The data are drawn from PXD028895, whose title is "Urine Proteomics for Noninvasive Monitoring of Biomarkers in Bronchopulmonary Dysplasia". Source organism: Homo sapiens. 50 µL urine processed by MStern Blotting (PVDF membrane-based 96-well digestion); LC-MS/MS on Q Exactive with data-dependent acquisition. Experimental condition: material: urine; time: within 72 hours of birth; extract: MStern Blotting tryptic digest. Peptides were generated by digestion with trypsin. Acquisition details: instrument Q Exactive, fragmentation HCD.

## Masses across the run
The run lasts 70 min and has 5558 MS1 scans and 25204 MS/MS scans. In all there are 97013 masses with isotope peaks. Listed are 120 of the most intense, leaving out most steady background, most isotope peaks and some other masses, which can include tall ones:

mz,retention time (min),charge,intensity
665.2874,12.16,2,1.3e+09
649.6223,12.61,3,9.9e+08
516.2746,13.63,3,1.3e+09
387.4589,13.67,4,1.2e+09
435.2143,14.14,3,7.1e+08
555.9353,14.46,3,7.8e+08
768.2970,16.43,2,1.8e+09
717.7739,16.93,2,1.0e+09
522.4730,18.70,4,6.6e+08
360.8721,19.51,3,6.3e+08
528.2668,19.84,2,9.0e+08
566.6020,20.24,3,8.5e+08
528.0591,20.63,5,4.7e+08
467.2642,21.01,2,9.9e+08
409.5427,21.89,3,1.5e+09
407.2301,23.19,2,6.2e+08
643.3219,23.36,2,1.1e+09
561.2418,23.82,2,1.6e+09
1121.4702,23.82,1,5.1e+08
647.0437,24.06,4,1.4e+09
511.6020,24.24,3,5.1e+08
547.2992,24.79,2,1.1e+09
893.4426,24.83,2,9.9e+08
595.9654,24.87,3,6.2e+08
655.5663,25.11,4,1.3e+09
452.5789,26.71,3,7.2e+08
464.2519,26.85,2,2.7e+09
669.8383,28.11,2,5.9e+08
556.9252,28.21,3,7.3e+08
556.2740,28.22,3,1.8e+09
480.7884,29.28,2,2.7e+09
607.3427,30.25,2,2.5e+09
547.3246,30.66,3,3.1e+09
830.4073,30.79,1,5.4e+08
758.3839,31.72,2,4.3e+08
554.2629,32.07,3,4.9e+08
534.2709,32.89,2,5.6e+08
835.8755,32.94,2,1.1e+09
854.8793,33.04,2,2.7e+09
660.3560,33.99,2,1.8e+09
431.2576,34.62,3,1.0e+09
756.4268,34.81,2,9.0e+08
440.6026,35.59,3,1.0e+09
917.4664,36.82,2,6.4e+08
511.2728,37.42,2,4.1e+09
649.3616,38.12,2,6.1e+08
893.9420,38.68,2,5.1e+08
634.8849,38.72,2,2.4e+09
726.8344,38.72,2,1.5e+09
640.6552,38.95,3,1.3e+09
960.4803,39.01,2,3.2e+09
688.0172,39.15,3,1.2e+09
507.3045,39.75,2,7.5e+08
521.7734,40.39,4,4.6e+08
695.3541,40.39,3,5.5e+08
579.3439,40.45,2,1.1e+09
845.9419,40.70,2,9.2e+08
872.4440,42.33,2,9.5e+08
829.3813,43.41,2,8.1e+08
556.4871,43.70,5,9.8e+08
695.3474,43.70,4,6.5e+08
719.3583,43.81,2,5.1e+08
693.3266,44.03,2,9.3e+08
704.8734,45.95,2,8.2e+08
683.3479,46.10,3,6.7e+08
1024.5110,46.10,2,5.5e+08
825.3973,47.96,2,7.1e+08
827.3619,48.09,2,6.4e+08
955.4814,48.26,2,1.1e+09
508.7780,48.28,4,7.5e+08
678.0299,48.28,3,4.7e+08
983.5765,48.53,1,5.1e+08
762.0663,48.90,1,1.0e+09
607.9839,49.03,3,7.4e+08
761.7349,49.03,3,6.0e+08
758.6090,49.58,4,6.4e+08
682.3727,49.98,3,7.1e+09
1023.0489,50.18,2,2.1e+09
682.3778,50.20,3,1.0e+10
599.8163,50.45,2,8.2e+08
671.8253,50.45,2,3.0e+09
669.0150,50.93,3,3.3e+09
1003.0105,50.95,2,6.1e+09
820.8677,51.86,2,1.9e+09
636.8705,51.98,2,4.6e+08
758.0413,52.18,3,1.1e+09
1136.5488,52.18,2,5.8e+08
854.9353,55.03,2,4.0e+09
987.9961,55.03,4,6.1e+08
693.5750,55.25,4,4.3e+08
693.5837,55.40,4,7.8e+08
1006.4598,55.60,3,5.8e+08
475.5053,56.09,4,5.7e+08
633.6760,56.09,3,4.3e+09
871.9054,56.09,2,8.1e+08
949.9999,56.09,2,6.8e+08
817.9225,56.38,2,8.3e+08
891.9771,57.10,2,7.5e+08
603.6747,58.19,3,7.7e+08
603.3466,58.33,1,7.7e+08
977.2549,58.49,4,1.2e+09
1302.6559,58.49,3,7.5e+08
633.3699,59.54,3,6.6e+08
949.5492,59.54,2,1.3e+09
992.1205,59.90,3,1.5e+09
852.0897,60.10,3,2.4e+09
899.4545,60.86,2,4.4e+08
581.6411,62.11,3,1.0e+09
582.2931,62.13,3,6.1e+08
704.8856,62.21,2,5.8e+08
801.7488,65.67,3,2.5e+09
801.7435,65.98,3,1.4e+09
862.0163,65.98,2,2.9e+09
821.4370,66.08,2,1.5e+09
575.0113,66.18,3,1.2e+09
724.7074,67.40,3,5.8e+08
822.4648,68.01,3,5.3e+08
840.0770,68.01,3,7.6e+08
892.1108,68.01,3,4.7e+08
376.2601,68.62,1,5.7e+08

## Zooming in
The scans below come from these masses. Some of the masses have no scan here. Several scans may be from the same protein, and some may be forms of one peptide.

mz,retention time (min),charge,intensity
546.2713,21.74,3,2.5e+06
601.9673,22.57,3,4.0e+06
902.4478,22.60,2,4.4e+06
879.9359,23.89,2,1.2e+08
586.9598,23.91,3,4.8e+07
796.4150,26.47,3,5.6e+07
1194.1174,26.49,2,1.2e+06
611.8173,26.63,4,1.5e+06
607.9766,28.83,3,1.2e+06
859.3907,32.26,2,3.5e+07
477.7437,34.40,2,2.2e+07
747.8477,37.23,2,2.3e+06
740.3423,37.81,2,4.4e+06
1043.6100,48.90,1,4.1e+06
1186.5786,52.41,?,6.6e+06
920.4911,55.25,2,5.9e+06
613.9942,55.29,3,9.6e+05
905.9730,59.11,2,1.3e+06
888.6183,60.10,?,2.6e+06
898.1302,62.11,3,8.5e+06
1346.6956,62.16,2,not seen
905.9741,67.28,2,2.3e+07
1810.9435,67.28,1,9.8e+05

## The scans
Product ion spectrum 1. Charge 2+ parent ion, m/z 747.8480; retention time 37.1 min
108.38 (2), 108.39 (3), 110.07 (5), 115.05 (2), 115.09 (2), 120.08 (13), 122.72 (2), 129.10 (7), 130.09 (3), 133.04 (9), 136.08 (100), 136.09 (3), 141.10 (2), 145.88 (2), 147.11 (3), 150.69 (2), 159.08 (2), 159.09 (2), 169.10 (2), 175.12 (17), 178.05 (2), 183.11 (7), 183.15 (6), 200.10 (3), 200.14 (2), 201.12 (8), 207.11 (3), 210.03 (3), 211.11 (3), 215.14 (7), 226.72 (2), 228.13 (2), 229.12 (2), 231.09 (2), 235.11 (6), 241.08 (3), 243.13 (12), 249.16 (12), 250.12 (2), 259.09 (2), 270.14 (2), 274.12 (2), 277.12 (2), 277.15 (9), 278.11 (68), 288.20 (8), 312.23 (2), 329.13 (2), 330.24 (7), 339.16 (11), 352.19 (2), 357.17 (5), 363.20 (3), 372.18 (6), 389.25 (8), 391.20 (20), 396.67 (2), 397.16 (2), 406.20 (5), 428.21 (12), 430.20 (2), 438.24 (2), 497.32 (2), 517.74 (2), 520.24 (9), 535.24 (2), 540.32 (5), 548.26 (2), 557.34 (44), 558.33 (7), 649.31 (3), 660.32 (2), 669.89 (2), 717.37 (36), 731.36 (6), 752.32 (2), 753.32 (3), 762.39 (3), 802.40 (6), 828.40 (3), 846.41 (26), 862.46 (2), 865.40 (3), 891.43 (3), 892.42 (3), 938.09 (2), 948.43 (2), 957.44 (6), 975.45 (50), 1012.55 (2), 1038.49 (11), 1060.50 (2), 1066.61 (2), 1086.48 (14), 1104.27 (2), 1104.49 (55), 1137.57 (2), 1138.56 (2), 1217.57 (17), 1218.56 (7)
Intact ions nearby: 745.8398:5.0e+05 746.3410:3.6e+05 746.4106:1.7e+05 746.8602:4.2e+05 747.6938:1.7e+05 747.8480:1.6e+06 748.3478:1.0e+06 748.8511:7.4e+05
Peaks accounted for:
115.05 → b1
133.04 → imm. C(cam)
136.08 → imm. Y
141.10 → internal PA-CO
169.10 → internal PA
175.12 → y1
215.14 → internal TL
241.08 → internal EE-H2O
243.13 → internal LE
249.16 → internal YL-CO
250.12 → a2
259.09 → internal EE
270.14 → internal PAT
277.15 → internal YL
278.11 → b2
288.20 → y2
329.13 → internal C[Carbamidomethyl]PA
363.20 → a3
372.18 → internal LEE
389.25 → y3
391.20 → b3
406.20 → internal YLE
520.24 → b4
535.24 → internal YLEE
540.32 → y5-NH3
557.34 → y5
717.37 → y6
828.40 → y7-H2O
846.41 → y7
957.44 → y8-H2O
975.45 → y8
1086.48 → y9-H2O
1104.49 → y9
1217.57 → y10
Assignment: [Carbamyl]-AYLEEEC[Carbamidomethyl]PATLR, fairly confident, 85%; or anything else, doubtful, 15%

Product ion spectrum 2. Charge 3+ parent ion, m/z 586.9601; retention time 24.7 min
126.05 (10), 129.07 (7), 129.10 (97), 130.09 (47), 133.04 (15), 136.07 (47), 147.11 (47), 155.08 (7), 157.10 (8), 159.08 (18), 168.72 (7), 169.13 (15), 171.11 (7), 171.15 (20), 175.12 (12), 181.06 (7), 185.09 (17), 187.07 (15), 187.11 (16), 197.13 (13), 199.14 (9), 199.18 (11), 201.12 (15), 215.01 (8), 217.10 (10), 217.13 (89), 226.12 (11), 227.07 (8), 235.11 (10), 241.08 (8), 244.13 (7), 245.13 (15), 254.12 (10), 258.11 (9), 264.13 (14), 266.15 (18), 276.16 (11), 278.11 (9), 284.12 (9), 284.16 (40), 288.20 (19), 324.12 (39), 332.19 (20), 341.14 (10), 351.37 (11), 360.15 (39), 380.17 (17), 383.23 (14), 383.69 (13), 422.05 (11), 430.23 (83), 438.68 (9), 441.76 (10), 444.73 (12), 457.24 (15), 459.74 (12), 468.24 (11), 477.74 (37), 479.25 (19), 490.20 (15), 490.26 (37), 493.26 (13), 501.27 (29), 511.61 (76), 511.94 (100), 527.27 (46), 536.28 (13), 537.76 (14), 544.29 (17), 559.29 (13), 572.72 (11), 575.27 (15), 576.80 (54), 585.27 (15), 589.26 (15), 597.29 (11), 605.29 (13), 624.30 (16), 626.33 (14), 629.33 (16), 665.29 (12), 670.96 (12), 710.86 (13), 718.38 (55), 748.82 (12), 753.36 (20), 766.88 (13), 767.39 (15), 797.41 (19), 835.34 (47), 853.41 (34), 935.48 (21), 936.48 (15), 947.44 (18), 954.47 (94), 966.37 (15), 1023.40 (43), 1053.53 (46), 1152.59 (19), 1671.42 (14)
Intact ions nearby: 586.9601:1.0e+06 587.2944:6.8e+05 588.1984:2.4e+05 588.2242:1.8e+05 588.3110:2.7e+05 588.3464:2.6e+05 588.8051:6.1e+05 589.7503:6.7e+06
Peaks accounted for:
129.10 → y1-H2O
130.09 → y1-NH3
147.11 → y1
226.12 → internal APG
227.07 → b2
266.15 → internal PSV-H2O
284.12 → internal PGE
284.16 → internal PSV
324.12 → b3
383.23 → internal PSVV
383.69 → y7++
430.23 → y4
477.74 → y9++
479.25 → y14+++
490.20 → b5-H2O
501.27 → y5
511.61 → y15+++
511.94 → y15+++ 13C
527.27 → y10++
576.80 → y11++
589.26 → b6-H2O
626.33 → y12++
629.33 → y6
718.38 → y14++
853.41 → y8
954.47 → y9
1053.53 → y10
1152.59 → y11
Assignment: [Gln->pyro-Glu]-QDPPSVVVTSHQAPGEK, confident, 99%

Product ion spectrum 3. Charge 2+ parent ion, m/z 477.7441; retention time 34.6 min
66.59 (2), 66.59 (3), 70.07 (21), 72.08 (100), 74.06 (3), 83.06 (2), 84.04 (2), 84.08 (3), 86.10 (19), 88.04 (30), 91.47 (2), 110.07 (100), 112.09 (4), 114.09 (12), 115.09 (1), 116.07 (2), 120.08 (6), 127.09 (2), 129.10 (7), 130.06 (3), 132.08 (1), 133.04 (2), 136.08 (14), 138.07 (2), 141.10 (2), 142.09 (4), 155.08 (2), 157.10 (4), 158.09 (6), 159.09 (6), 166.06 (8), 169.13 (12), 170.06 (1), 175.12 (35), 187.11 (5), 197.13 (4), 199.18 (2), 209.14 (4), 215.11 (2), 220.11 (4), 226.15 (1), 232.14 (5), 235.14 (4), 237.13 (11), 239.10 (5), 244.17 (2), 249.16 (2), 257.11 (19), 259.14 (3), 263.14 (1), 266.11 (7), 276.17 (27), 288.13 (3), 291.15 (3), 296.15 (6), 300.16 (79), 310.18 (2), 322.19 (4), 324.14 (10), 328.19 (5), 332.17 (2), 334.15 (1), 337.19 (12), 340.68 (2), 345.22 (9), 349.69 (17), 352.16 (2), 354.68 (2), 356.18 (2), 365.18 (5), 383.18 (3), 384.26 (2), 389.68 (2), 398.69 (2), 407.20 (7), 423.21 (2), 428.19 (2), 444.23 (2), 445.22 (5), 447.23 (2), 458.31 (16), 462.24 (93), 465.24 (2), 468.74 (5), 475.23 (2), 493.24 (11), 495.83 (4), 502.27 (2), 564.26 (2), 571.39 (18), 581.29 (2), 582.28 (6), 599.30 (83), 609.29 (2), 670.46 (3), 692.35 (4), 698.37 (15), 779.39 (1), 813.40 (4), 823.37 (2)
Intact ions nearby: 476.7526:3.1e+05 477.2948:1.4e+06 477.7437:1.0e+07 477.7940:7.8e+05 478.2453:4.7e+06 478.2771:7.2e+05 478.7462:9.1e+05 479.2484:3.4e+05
Peaks accounted for:
72.08 → imm. V
74.06 → imm. T
86.10 → imm. L/I
88.04 → imm. D
110.07 → imm. H
112.09 → imm. R-NH3
114.09 → a1
142.09 → b1
158.09 → y1-NH3
159.09 → imm. W
175.12 → y1
209.14 → internal VH-CO
237.13 → internal VH
239.10 → b2-H2O
257.11 → b2
259.14 → y2-NH3
276.17 → y2
288.13 → internal WT
291.15 → y4-H2O++
296.15 → internal HW-CO
300.16 → y4++
324.14 → internal HW
328.19 → a3
340.68 → y5-H2O++
349.69 → y5++
352.16 → internal DVH
356.18 → b3
398.69 → y6-NH3++
407.20 → y6++
423.21 → internal VHW
444.23 → y3-H2O
445.22 → y3-NH3
462.24 → y3
465.24 → a4
468.74 → prec-H2O++
475.23 → b4-H2O
493.24 → b4
581.29 → y4-H2O
582.28 → y4-NH3
599.30 → y4
698.37 → y5
813.40 → y6
Assignment: [Formyl]-IDVHWTR, fairly confident, 90%

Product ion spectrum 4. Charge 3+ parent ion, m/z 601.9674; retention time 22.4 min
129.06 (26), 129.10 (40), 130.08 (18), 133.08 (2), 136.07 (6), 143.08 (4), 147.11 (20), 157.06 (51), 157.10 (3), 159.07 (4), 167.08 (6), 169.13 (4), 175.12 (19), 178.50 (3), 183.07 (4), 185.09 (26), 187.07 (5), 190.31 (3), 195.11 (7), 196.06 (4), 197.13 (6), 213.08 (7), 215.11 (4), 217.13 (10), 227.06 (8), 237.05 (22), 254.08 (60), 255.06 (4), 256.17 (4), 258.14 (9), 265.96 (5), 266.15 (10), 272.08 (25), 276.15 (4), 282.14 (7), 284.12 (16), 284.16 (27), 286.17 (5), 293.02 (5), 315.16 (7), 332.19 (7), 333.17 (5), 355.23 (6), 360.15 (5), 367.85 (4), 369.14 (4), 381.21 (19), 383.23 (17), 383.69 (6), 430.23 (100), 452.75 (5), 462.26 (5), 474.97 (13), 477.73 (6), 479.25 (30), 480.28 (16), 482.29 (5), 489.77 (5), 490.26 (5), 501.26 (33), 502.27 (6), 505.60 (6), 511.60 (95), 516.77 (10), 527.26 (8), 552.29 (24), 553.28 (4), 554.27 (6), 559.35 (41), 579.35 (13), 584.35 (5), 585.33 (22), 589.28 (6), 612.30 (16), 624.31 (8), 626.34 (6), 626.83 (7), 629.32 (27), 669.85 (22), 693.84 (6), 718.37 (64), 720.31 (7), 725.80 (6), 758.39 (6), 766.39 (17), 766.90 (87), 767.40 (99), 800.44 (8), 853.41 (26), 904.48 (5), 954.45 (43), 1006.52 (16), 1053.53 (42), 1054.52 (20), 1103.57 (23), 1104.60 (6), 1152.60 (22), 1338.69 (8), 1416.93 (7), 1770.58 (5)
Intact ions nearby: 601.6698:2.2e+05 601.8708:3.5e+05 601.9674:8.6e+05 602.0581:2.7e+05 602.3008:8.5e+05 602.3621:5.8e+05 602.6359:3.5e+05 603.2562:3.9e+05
Compared with scan 2, this peptide measures about 45.02 Da heavier. Recurring here: that scan's y9++, y10, y10++, y11, y12++, y14++, y14+++ and y15+++. Moved by the same mass: that scan's b2 to 272.08, b3 to 369.14.
Peaks accounted for:
129.06 → a1
129.10 → y1-H2O
130.08 → y1-NH3
147.11 → y1
157.06 → b1
157.10 → internal PS-CO
159.07 → internal GE-CO
167.08 → internal PS-H2O
185.09 → internal PS
187.07 → internal GE
195.11 → internal PP
213.08 → internal DP
254.08 → b2-H2O
255.06 → b2-NH3
258.14 → y2-H2O
266.15 → internal PSV-H2O
272.08 → b2
276.15 → y2
282.14 → internal PPS
284.12 → internal PGE
284.16 → internal PSV
286.17 → internal SVV
315.16 → y6++
333.17 → y3
369.14 → b3
381.21 → internal PPSV
383.23 → internal PSVV
383.69 → y7++
430.23 → y4
477.73 → y9++
479.25 → y14+++
480.28 → internal PPSVV
482.29 → internal PSVVV
501.26 → y5
511.60 → y15+++
527.26 → y10++
612.30 → y6-NH3
626.34 → y12++
629.32 → y6
669.85 → y13++
718.37 → y14++
758.39 → y15-NH3++
766.39 → y7
766.90 → y15++
767.40 → y15++ 13C
853.41 → y8
954.45 → y9
1053.53 → y10
1152.60 → y11
1338.69 → y13
Assignment: [Formyl]-QDPPSVVVTSHQAPGEK, fairly confident, 85%; or anything else, doubtful, 15%

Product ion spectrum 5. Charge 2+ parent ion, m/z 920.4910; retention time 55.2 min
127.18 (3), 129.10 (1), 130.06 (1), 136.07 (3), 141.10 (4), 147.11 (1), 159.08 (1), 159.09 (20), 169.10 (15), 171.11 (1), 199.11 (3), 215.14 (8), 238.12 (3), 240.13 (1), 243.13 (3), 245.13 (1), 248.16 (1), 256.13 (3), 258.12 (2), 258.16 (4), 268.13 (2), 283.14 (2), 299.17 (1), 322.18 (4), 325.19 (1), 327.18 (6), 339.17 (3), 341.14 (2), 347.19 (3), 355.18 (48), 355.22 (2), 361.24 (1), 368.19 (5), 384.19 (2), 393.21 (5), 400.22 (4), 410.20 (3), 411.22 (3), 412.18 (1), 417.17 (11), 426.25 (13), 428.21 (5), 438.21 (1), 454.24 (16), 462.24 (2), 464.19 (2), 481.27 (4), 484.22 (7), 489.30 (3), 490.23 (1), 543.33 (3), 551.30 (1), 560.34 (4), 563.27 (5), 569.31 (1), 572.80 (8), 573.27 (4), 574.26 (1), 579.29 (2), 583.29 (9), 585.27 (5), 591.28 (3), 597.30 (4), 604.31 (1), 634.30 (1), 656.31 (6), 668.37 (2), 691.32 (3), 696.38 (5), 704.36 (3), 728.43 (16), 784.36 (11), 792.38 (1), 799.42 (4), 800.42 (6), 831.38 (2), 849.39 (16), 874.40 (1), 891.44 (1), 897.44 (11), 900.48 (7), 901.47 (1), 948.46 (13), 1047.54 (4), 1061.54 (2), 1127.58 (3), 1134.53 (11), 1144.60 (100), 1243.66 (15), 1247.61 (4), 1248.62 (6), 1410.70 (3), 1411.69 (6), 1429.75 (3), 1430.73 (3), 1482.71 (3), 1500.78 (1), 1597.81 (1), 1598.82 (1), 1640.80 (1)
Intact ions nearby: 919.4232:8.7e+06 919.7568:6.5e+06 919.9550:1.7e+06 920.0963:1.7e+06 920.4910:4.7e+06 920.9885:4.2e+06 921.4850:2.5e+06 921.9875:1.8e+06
Peaks accounted for:
129.10 → y1-H2O
147.11 → y1
159.09 → imm. W
215.14 → a2
240.13 → internal PAA
243.13 → b2
248.16 → y2
322.18 → b3-H2O
341.14 → internal D[Carbamidomethyl]PA
355.18 → internal PAW
361.24 → y3
368.19 → internal PAAQ
393.21 → b4-H2O
411.22 → b4
412.18 → internal D[Carbamidomethyl]PAA
417.17 → internal PFD[Carbamidomethyl]
454.24 → internal PAWV
481.27 → internal PAAQI
489.30 → y4
551.30 → internal PAWVP
560.34 → y5
569.31 → a5
572.80 → y10++
579.29 → b5-H2O
597.30 → b5
656.31 → internal PFD[Carbamidomethyl]PAA
668.37 → a6
696.38 → b6
728.43 → y7
799.42 → y14++
900.48 → y8
1047.54 → y9
1127.58 → y10-NH3
1144.60 → y10
1243.66 → y11
1429.75 → y12
1500.78 → y13
1597.81 → y14
1598.82 → y14 13C
Assignment: EIPAWVPFD[Carbamidomethyl]PAAQITK, fairly confident, 90%

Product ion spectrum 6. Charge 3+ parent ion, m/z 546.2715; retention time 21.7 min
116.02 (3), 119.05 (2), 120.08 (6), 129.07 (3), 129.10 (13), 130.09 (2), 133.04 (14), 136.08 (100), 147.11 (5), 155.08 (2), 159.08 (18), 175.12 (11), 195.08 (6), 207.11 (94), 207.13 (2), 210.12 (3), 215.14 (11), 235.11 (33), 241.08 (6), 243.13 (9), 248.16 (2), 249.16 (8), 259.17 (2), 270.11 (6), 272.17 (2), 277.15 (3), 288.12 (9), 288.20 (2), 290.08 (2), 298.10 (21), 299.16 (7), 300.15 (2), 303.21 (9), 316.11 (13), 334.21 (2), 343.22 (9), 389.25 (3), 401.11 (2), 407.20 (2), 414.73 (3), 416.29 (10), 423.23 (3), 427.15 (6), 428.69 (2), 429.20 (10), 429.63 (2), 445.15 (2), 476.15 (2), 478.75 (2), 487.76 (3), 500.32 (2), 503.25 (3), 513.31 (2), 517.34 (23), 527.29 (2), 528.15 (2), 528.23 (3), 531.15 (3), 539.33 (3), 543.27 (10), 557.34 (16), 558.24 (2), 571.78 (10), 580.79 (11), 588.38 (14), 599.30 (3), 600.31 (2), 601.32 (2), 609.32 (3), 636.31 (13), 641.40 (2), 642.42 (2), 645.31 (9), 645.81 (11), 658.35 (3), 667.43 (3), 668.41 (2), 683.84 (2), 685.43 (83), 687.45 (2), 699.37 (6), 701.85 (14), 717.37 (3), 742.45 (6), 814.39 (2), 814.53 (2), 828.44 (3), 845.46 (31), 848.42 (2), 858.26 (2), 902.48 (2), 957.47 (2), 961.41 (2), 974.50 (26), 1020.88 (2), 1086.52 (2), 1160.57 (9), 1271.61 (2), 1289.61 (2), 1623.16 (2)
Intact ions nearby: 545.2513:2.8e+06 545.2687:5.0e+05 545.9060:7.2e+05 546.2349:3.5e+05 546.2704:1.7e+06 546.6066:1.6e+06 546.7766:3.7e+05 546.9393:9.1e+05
Peaks accounted for:
129.10 → y1-H2O
130.09 → y1-NH3
133.04 → imm. C(cam)
136.08 → imm. Y
147.11 → y1
207.11 → a2
215.14 → internal TL
235.11 → b2
243.13 → internal LE
249.16 → internal YL-CO
259.17 → y4++
277.15 → internal YL
288.12 → internal EE[Carbamidomethyl]-CO
290.08 → internal EC[Carbamidomethyl]
298.10 → internal EE[Carbamidomethyl]-H2O
303.21 → y2
316.11 → internal EE[Carbamidomethyl]
334.21 → y6-H2O++
343.22 → y6++
416.29 → y3
423.23 → y7++
427.15 → internal EE[Carbamidomethyl]E-H2O
429.20 → internal LEE[Carbamidomethyl]
445.15 → internal EE[Carbamidomethyl]E
476.15 → internal E[Carbamidomethyl]EC[Carbamidomethyl]
478.75 → y8-H2O++
487.76 → y8++
500.32 → y4-NH3
517.34 → y4
539.33 → internal PATLR
571.78 → y9-H2O++
580.79 → y9++
588.38 → y5
636.31 → y10-H2O++
645.31 → y10++
645.81 → y10++ 13C
667.43 → y6-H2O
668.41 → y6-NH3
685.43 → y6
701.85 → y11++
828.44 → y7-NH3
845.46 → y7
957.47 → y8-NH3
974.50 → y8
1160.57 → y9
1271.61 → y10-H2O
1289.61 → y10
Assignment: AYLEE[Carbamidomethyl]EC[Carbamidomethyl]PATLRK, fairly confident, 90%

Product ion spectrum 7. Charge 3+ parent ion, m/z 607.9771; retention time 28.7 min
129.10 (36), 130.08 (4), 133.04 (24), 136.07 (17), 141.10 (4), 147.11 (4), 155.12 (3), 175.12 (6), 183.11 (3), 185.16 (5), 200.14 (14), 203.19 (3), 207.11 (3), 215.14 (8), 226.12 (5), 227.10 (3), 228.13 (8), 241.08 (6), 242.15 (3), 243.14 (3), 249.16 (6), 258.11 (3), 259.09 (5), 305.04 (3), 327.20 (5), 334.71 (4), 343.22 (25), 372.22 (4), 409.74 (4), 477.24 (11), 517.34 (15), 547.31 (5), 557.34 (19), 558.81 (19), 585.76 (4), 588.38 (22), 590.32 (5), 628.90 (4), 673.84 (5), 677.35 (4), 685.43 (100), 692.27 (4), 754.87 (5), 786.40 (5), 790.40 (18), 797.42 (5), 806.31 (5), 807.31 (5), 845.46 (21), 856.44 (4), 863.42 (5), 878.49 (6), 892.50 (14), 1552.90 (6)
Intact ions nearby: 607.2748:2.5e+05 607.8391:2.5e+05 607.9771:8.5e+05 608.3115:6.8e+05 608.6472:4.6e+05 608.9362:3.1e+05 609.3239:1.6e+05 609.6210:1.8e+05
Relative to scan 6, this peptide measures about 185.12 Da heavier. Shared peaks include scan 6's y1, y4, y5, y6, y6++ and y7.
Peaks accounted for:
129.10 → y1-H2O
130.08 → y1-NH3
133.04 → imm. C(cam)
136.07 → imm. Y
147.11 → y1
200.14 → y3-NH3++
215.14 → internal TL
226.12 → b2-NH3
241.08 → internal EE-H2O
243.14 → b2
259.09 → internal EE
343.22 → y6++
477.24 → b4
517.34 → y4
588.38 → y5
590.32 → b5
685.43 → y6
754.87 → y12++
790.40 → y13++
845.46 → y7
Assignment: [Carbamyl]-AKAYLEEEC[Carbamidomethyl]PATLRK, fairly confident, 85%; or anything else, doubtful, 15%

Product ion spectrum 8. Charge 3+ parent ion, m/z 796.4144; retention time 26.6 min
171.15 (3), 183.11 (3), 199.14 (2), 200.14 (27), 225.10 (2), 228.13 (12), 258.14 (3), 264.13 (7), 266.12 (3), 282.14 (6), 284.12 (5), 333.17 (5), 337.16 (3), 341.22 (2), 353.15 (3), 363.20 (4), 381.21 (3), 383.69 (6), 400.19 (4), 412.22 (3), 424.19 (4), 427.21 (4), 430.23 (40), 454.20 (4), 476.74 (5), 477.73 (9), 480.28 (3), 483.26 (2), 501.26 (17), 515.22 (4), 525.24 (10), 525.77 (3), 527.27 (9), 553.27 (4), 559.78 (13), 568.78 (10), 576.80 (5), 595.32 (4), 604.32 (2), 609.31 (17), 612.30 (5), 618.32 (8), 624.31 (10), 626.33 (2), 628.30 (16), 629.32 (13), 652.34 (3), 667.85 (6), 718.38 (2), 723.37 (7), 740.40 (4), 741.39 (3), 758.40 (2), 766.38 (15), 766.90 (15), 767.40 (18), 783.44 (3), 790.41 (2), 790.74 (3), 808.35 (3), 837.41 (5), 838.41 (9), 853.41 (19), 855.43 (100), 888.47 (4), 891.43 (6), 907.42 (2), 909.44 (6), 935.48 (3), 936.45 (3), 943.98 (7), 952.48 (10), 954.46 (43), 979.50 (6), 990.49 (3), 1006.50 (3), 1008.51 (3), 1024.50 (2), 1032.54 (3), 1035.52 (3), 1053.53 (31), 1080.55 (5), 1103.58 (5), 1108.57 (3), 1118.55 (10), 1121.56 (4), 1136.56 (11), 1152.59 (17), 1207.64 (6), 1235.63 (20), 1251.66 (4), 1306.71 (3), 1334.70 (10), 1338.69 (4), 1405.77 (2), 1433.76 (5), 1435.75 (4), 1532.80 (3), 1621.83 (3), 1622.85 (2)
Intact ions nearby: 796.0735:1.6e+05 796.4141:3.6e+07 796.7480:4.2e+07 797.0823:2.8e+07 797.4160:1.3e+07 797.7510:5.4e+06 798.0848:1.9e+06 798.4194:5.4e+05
Compared with scan 4, this peptide measures about 583.34 Da heavier. Recurring here: that scan's y9++, y10, y10++, y11, y12++, y13, y14++ and y15++. Moved by the same mass: that scan's b1 to 740.40 (b6 here), b2 to 855.43 (b7 here), b3 to 952.48 (b8 here).
Peaks accounted for:
171.15 → internal VV-CO
199.14 → internal VV
200.14 → a2
225.10 → internal SH
228.13 → b2
258.14 → y2-H2O
264.13 → internal PPS-H2O
266.12 → internal HQ
282.14 → internal PPS
284.12 → internal PGE
333.17 → y3
337.16 → internal HQA
341.22 → b3
353.15 → internal SHQ
381.21 → internal PPSV
383.69 → y7++
400.19 → internal DRQ
412.22 → y4-H2O
424.19 → internal SHQA
427.21 → y8++
430.23 → y4
454.20 → internal TSHQ
476.74 → b8++
477.73 → y9++
480.28 → internal PPSVV
501.26 → y5
515.22 → internal DRQD
527.27 → y10++
559.78 → b10-H2O++
568.78 → b10++
576.80 → y11++
595.32 → b5-NH3
609.31 → b11-H2O++
618.32 → b11++
626.33 → y12++
629.32 → y6
667.85 → b12++
718.38 → y14++
723.37 → b6-NH3
740.40 → b6
758.40 → y21+++
766.38 → y7
766.90 → y15++
767.40 → y15++ 13C
790.41 → prec-H2O+++
790.74 → prec-NH3+++
837.41 → b7-H2O
838.41 → b7-NH3
853.41 → y8
855.43 → b7
935.48 → b17-NH3++
936.45 → y9-H2O
943.98 → b17++
952.48 → b8
954.46 → y9
979.50 → b18++
1035.52 → y10-H2O
1053.53 → y10
1080.55 → y20++
1108.57 → a10
1118.55 → b10-H2O
1136.56 → b10
1152.59 → y11
1207.64 → a11
1235.63 → b11
1251.66 → y12
1306.71 → a12
1334.70 → b12
1338.69 → y13
1405.77 → a13
1433.76 → b13
1435.75 → y14
1532.80 → y15
Assignment: NILDRQDPPSVVVTSHQAPGEK, confident, 99%

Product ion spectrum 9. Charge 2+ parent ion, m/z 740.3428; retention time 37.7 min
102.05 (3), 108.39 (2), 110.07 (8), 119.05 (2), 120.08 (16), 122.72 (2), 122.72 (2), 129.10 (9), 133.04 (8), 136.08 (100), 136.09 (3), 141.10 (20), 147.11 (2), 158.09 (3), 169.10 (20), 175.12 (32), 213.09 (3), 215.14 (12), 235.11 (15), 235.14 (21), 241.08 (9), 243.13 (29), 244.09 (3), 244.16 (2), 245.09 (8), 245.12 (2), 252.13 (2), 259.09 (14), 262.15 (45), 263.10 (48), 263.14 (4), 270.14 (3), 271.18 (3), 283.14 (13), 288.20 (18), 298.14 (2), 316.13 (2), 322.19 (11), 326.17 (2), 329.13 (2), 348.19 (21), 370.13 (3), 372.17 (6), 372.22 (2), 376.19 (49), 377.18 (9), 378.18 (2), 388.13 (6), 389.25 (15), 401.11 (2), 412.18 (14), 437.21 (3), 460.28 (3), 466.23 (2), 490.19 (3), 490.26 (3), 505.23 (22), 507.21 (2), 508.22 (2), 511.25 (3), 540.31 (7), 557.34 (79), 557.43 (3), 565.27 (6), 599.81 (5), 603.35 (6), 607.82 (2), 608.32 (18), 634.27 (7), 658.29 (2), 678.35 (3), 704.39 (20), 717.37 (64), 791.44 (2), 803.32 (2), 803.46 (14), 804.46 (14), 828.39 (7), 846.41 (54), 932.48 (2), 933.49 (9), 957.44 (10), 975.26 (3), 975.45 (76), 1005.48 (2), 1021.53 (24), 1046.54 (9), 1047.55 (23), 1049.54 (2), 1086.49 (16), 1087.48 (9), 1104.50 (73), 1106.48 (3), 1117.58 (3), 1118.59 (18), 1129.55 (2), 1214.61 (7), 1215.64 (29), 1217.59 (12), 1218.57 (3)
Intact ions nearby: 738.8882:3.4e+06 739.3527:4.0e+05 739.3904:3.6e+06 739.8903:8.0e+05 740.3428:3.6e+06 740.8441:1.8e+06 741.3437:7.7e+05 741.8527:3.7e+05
Against scan 1, this peptide measures about 15.01 Da lighter. Recurring here: scan 1's y1, y2, y3, y5, y6, y7, y8 and y9. Shifted by that mass: that scan's b2 to 263.10, b3 to 376.19, b4 to 505.23.
Peaks accounted for:
102.05 → imm. E
133.04 → imm. C(cam)
136.08 → imm. Y
141.10 → internal PA-CO
158.09 → y1-NH3
169.10 → internal PA
175.12 → y1
215.14 → internal TL
235.11 → a2
241.08 → internal EE-H2O
243.13 → internal LE
245.09 → b2-H2O
252.13 → internal PAT-H2O
259.09 → internal EE
263.10 → b2
270.14 → internal PAT
271.18 → y2-NH3
288.20 → y2
329.13 → internal C[Carbamidomethyl]PA
348.19 → a3
370.13 → internal EEE-H2O
372.17 → internal LEE
372.22 → y3-NH3
376.19 → b3
388.13 → internal EEE
389.25 → y3
460.28 → y4
505.23 → b4
540.31 → y5-NH3
557.34 → y5
634.27 → b5
717.37 → y6
828.39 → y7-H2O
846.41 → y7
957.44 → y8-H2O
975.45 → y8
1086.49 → y9-H2O
1087.48 → y9-NH3
1104.50 → y9
Assignment: [Formyl]-AYLEEEC[Carbamidomethyl]PATLR, fairly confident, 90%

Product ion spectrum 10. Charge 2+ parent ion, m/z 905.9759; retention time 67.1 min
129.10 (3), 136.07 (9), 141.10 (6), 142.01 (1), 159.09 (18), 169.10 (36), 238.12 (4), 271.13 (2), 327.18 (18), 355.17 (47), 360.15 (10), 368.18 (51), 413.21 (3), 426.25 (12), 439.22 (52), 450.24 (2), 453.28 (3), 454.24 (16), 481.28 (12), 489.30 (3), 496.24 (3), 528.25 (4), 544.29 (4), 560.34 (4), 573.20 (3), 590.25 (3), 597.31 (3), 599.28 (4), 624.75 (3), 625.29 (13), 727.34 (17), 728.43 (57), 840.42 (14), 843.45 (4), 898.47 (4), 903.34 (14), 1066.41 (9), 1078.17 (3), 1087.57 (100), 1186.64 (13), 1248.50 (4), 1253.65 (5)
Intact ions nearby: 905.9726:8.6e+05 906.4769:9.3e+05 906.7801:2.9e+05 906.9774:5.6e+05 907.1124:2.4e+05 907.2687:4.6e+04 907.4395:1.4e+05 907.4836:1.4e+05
Relative to scan 5, this peptide measures about 29.03 Da lighter. Shared peaks include that scan's y4, y5 and y7.
Peaks accounted for:
129.10 → y1-H2O
141.10 → internal PA-CO
159.09 → imm. W
169.10 → internal PA
271.13 → b2
355.17 → internal PAW
360.15 → internal PFD
368.18 → b3
439.22 → b4
454.24 → internal PAWV
481.28 → internal PAAQI
489.30 → y4
544.29 → y10++
560.34 → y5
599.28 → internal PFDPAA
625.29 → b5
728.43 → y7
843.45 → y8
1087.57 → y10
1186.64 → y11
Assignment: [Formyl]-EIPAWVPFDPAAQITK, fairly confident, 90%

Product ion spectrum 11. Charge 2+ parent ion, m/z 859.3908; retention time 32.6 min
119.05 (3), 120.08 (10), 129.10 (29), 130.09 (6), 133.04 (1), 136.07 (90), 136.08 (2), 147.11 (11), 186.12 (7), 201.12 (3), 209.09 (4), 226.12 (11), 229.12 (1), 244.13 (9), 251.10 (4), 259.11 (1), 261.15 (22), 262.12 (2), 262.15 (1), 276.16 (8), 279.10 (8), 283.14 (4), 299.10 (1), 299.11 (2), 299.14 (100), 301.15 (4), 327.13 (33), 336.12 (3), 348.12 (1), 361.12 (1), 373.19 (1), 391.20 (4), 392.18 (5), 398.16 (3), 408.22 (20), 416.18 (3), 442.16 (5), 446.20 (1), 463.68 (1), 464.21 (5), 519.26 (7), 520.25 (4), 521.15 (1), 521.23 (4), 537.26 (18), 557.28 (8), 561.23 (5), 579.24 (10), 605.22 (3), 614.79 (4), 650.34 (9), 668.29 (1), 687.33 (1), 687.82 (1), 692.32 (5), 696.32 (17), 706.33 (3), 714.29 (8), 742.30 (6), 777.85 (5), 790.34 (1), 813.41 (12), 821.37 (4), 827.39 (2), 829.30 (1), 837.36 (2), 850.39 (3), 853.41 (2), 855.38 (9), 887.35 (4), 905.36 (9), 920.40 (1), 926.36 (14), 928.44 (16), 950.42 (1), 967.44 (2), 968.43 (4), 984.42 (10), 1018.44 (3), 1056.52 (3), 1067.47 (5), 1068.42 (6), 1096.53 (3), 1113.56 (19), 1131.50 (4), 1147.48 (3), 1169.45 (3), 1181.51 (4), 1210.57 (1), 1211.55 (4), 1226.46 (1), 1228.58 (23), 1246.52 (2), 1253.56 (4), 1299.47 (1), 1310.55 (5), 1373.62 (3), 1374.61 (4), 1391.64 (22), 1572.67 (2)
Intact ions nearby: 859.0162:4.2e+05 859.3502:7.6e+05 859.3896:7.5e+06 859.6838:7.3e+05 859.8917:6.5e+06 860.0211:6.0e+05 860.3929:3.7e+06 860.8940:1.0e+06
Peaks accounted for:
120.08 → imm. F
129.10 → y1-H2O
130.09 → y1-NH3
136.07 → imm. Y
147.11 → y1
186.12 → internal GK
244.13 → y2-NH3
251.10 → internal YD-CO
261.15 → y2
262.12 → internal FN
279.10 → internal YD
299.14 → a2
301.15 → internal DGK
327.13 → b2
336.12 → internal YDG
391.20 → y3-NH3
392.18 → internal DYI
408.22 → y3
416.18 → internal DGKD
442.16 → internal YYD
519.26 → y4-H2O
520.25 → y8-NH3++
537.26 → y4
557.28 → y9++
605.22 → b4
614.79 → y10++
650.34 → y5
696.32 → y11++
777.85 → y12++
790.34 → b6
813.41 → y6
887.35 → b7-H2O
905.36 → b7
928.44 → y7
1056.52 → y8
1068.42 → b8
1096.53 → y9-NH3
1113.56 → y9
1181.51 → b9
1210.57 → y10-H2O
1211.55 → y10-NH3
1228.58 → y10
1310.55 → b10
1373.62 → y11-H2O
1374.61 → y11-NH3
1391.64 → y11
Assignment: YYYDGKDYIEFNK, confident, 99%

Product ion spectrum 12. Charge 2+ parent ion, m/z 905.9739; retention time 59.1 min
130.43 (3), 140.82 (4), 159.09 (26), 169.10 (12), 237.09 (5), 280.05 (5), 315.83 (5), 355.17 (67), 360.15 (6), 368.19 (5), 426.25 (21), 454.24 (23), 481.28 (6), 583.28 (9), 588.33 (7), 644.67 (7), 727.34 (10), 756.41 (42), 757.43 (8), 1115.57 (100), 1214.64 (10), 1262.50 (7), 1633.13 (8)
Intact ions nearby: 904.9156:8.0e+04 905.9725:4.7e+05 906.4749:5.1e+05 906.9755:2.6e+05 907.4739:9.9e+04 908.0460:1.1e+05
Peaks accounted for:
159.09 → imm. W
169.10 → internal PA
355.17 → internal PAW
360.15 → internal PFD
454.24 → internal PAWV
481.28 → internal PAAQI
588.33 → y5
756.41 → y7
1115.57 → y10
1214.64 → y11
Assignment: EIPAWVPFDPAAQIT[Formyl]K, doubtful, 35%; or anything else, leaning, 65%

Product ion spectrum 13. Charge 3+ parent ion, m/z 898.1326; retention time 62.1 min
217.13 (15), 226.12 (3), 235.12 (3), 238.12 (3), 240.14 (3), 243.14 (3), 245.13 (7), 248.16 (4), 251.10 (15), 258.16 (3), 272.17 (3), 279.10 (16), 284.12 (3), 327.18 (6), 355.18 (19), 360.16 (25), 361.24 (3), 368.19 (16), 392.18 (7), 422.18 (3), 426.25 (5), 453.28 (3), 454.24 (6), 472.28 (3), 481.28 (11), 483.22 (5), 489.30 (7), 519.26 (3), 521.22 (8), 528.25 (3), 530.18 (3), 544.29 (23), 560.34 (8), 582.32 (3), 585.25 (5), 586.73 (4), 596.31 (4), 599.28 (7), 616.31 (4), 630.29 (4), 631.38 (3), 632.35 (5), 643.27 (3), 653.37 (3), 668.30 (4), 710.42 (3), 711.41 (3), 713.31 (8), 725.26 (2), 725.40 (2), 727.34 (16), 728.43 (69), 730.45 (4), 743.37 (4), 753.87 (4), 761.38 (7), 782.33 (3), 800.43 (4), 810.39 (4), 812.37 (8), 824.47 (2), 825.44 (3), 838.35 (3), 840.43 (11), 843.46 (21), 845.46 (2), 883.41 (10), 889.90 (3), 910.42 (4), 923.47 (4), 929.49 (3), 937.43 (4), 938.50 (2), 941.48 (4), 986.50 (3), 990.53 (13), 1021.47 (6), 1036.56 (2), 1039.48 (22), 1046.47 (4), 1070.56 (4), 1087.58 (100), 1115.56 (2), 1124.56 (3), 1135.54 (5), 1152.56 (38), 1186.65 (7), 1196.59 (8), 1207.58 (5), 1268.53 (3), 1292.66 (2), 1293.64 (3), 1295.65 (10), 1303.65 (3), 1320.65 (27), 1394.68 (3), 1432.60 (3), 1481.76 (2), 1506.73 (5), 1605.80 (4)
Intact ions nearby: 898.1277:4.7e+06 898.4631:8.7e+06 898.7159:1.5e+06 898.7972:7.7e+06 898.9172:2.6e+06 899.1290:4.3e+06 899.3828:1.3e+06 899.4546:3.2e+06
Against scan 5, the neutral mass is about 852.41 Da heavier. Shared peaks include that scan's y2, y3, y4, y5 and y7.
Peaks accounted for:
217.13 → internal PF-CO
243.14 → internal IE
245.13 → internal PF
248.16 → y2
251.10 → a2
279.10 → b2
284.12 → internal DPA
355.18 → internal PAW
360.16 → internal PFD
361.24 → y3
368.19 → internal PAAQ
392.18 → b3
454.24 → internal PAWV
472.28 → y4-NH3
481.28 → internal PAAQI
489.30 → y4
519.26 → internal EFNK
521.22 → b4
528.25 → internal PFDPA
544.29 → y10++
560.34 → y5
582.32 → internal PAAQIT
599.28 → internal PFDPAA
616.31 → b10-H2O++
631.38 → y6
668.30 → b5
710.42 → y7-H2O
711.41 → y7-NH3
728.43 → y7
753.87 → b12++
782.33 → b6
825.44 → y8-H2O
843.46 → y8
990.53 → y9
1021.47 → b8-H2O
1039.48 → b8
1087.58 → y10
1124.56 → a9
1135.54 → b9-NH3
1152.56 → b9
1186.65 → y11
1292.66 → a11
1320.65 → b11
1506.73 → b12
1605.80 → b13
Assignment: DYIEFNKEIPAWVPFDPAAQITK, fairly confident, 90%
Looks chimeric with: GNDDHWIVDTDYDTYAVQYSC[Carbamidomethyl]R, 3+, precursor 898.38. Ions: y3 422.18, y4 585.25, y5 713.31, b6 725.26, y6 812.37, b7 838.35, y7 883.41, y8 1046.47

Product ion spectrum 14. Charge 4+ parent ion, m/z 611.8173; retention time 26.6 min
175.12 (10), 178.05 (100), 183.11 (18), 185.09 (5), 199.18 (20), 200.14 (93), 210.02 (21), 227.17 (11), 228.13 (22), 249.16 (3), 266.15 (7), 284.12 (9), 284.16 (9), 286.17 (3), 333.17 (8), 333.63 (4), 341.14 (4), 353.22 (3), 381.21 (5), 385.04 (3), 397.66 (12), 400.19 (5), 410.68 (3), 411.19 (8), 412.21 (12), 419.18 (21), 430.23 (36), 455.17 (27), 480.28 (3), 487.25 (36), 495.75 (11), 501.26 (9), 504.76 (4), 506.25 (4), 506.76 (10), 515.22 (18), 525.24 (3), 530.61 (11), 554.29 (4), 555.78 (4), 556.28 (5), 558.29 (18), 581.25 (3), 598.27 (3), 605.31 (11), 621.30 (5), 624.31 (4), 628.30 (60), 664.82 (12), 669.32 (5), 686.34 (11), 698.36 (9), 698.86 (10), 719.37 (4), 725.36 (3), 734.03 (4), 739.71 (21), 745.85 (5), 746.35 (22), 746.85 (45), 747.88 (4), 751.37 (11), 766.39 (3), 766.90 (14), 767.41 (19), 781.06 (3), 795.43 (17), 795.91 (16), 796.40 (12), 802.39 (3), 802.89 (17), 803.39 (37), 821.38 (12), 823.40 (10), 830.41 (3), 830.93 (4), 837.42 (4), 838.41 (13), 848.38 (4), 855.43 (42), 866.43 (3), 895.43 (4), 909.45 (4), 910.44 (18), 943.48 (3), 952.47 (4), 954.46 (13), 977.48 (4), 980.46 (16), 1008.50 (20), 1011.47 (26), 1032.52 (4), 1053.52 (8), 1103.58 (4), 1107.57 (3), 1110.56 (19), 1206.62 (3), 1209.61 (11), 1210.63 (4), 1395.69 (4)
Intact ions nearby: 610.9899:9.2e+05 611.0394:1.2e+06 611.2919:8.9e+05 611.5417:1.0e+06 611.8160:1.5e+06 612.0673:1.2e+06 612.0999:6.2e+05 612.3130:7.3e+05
Against scan 8, the neutral mass is about 57.02 Da heavier. Shared peaks include that scan's b2, b7 and b8. Shifted by that mass, divided by the ion's charge: scan 8's y4 to 487.25, y5 to 558.29, y6 to 686.34, y7 to 823.40, y7++ to 412.21.
Peaks accounted for:
200.14 → a2
228.13 → b2
266.15 → internal PSV-H2O
284.16 → internal PSV
286.17 → internal SVV
333.17 → y2
341.14 → internal QDP
381.21 → internal PPSV
400.19 → internal DRQ
412.21 → y7++
480.28 → internal PPSVV
487.25 → y4
506.25 → y9++
515.22 → internal DRQD
530.61 → y15+++
555.78 → y10++
556.28 → y10++ 13C
558.29 → y5
605.31 → y11++
669.32 → y6-NH3
686.34 → y6
698.36 → y13++
698.86 → y13++ 13C
739.71 → y20+++
795.43 → y15++
823.40 → y7
837.42 → b7-H2O
838.41 → b7-NH3
855.43 → b7
910.44 → y8
952.47 → b8
1011.47 → y9
1032.52 → b9-NH3
1110.56 → y10
1209.61 → y11
1395.69 → y13
Assignment: NILDRQDPPSVVVTSHQAPGE[Carbamidomethyl]K, leaning, 65%; or anything else, doubtful, 35%

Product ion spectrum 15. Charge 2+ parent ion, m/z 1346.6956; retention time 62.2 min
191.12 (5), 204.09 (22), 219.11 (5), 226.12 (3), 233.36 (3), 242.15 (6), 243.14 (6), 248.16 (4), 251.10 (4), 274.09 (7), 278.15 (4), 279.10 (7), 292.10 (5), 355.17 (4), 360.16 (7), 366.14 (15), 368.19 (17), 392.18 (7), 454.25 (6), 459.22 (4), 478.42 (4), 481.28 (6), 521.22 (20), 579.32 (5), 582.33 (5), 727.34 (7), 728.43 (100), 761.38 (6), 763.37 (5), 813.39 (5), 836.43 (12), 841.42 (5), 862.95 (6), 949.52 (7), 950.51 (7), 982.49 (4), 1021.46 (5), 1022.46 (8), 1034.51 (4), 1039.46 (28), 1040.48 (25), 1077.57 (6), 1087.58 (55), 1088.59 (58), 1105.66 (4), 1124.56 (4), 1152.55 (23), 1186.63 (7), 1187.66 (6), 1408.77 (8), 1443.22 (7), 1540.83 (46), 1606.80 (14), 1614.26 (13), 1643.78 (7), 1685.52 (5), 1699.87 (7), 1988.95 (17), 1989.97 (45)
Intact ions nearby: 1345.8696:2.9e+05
The same neutral mass as scan 13, at another charge and at about the same time. Shared peaks include that scan's b3, b4, b8, b9, y2, y7, y10 and y11.
Peaks accounted for:
242.15 → internal QI
243.14 → internal IE
248.16 → y2
251.10 → a2
279.10 → b2
355.17 → internal PAW
360.16 → internal PFD
368.19 → internal PAAQ
392.18 → b3
454.25 → internal PAWV
481.28 → internal PAAQI
521.22 → b4
582.33 → internal PAAQIT
728.43 → y7
1021.46 → b8-H2O
1022.46 → b8-NH3
1039.46 → b8
1077.57 → y19-H2O++
1087.58 → y10
1088.59 → y10 13C
1124.56 → a9
1152.55 → b9
1186.63 → y11
1540.83 → y14
Assignment: DYIEFNKEIPAWVPFDPAAQITK, fairly confident, 90%

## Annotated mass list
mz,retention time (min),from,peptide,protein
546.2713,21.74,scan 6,AYLEE[Carbamidomethyl]EC[Carbamidomethyl]PATLRK,AZGP1
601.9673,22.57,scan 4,[Formyl]-QDPPSVVVTSHQAPGEK,AZGP1
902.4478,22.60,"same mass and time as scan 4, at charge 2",[Formyl]-QDPPSVVVTSHQAPGEK,AZGP1
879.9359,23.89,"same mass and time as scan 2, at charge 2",[Gln->pyro-Glu]-QDPPSVVVTSHQAPGEK,AZGP1
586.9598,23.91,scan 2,[Gln->pyro-Glu]-QDPPSVVVTSHQAPGEK,AZGP1
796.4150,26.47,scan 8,NILDRQDPPSVVVTSHQAPGEK,AZGP1
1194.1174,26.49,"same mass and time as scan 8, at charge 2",NILDRQDPPSVVVTSHQAPGEK,AZGP1
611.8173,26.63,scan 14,NILDRQDPPSVVVTSHQAPGE[Carbamidomethyl]K (uncertain),"AZGP1, if the peptide is right"
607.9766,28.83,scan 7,[Carbamyl]-AKAYLEEEC[Carbamidomethyl]PATLRK,AZGP1
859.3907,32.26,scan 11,YYYDGKDYIEFNK,AZGP1
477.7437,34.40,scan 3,[Formyl]-IDVHWTR,AZGP1
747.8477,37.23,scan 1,[Carbamyl]-AYLEEEC[Carbamidomethyl]PATLR,AZGP1
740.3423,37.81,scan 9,[Formyl]-AYLEEEC[Carbamidomethyl]PATLR,AZGP1
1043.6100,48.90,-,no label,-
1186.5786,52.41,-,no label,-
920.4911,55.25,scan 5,EIPAWVPFD[Carbamidomethyl]PAAQITK,AZGP1
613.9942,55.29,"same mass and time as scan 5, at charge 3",EIPAWVPFD[Carbamidomethyl]PAAQITK,AZGP1
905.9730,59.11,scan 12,EIPAWVPFDPAAQIT[Formyl]K (only a guess),"AZGP1, if the peptide is right"
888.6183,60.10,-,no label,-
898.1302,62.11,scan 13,DYIEFNKEIPAWVPFDPAAQITK,AZGP1
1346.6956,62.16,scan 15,DYIEFNKEIPAWVPFDPAAQITK,AZGP1
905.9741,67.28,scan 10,[Formyl]-EIPAWVPFDPAAQITK,AZGP1
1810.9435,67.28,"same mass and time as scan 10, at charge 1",[Formyl]-EIPAWVPFDPAAQITK,AZGP1

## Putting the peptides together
- Scans 1, 2, 3, 4, 5, 6, 7, 8, 9, 10, 11, 13 and 15: 9 peptides of Zinc-alpha-2-glycoprotein (AZGP1, P25311). These scans cover residues 137-165, 178-192, 199-220 and 235-241 of its 298 residues. Scans 12 and 14 may belong here too.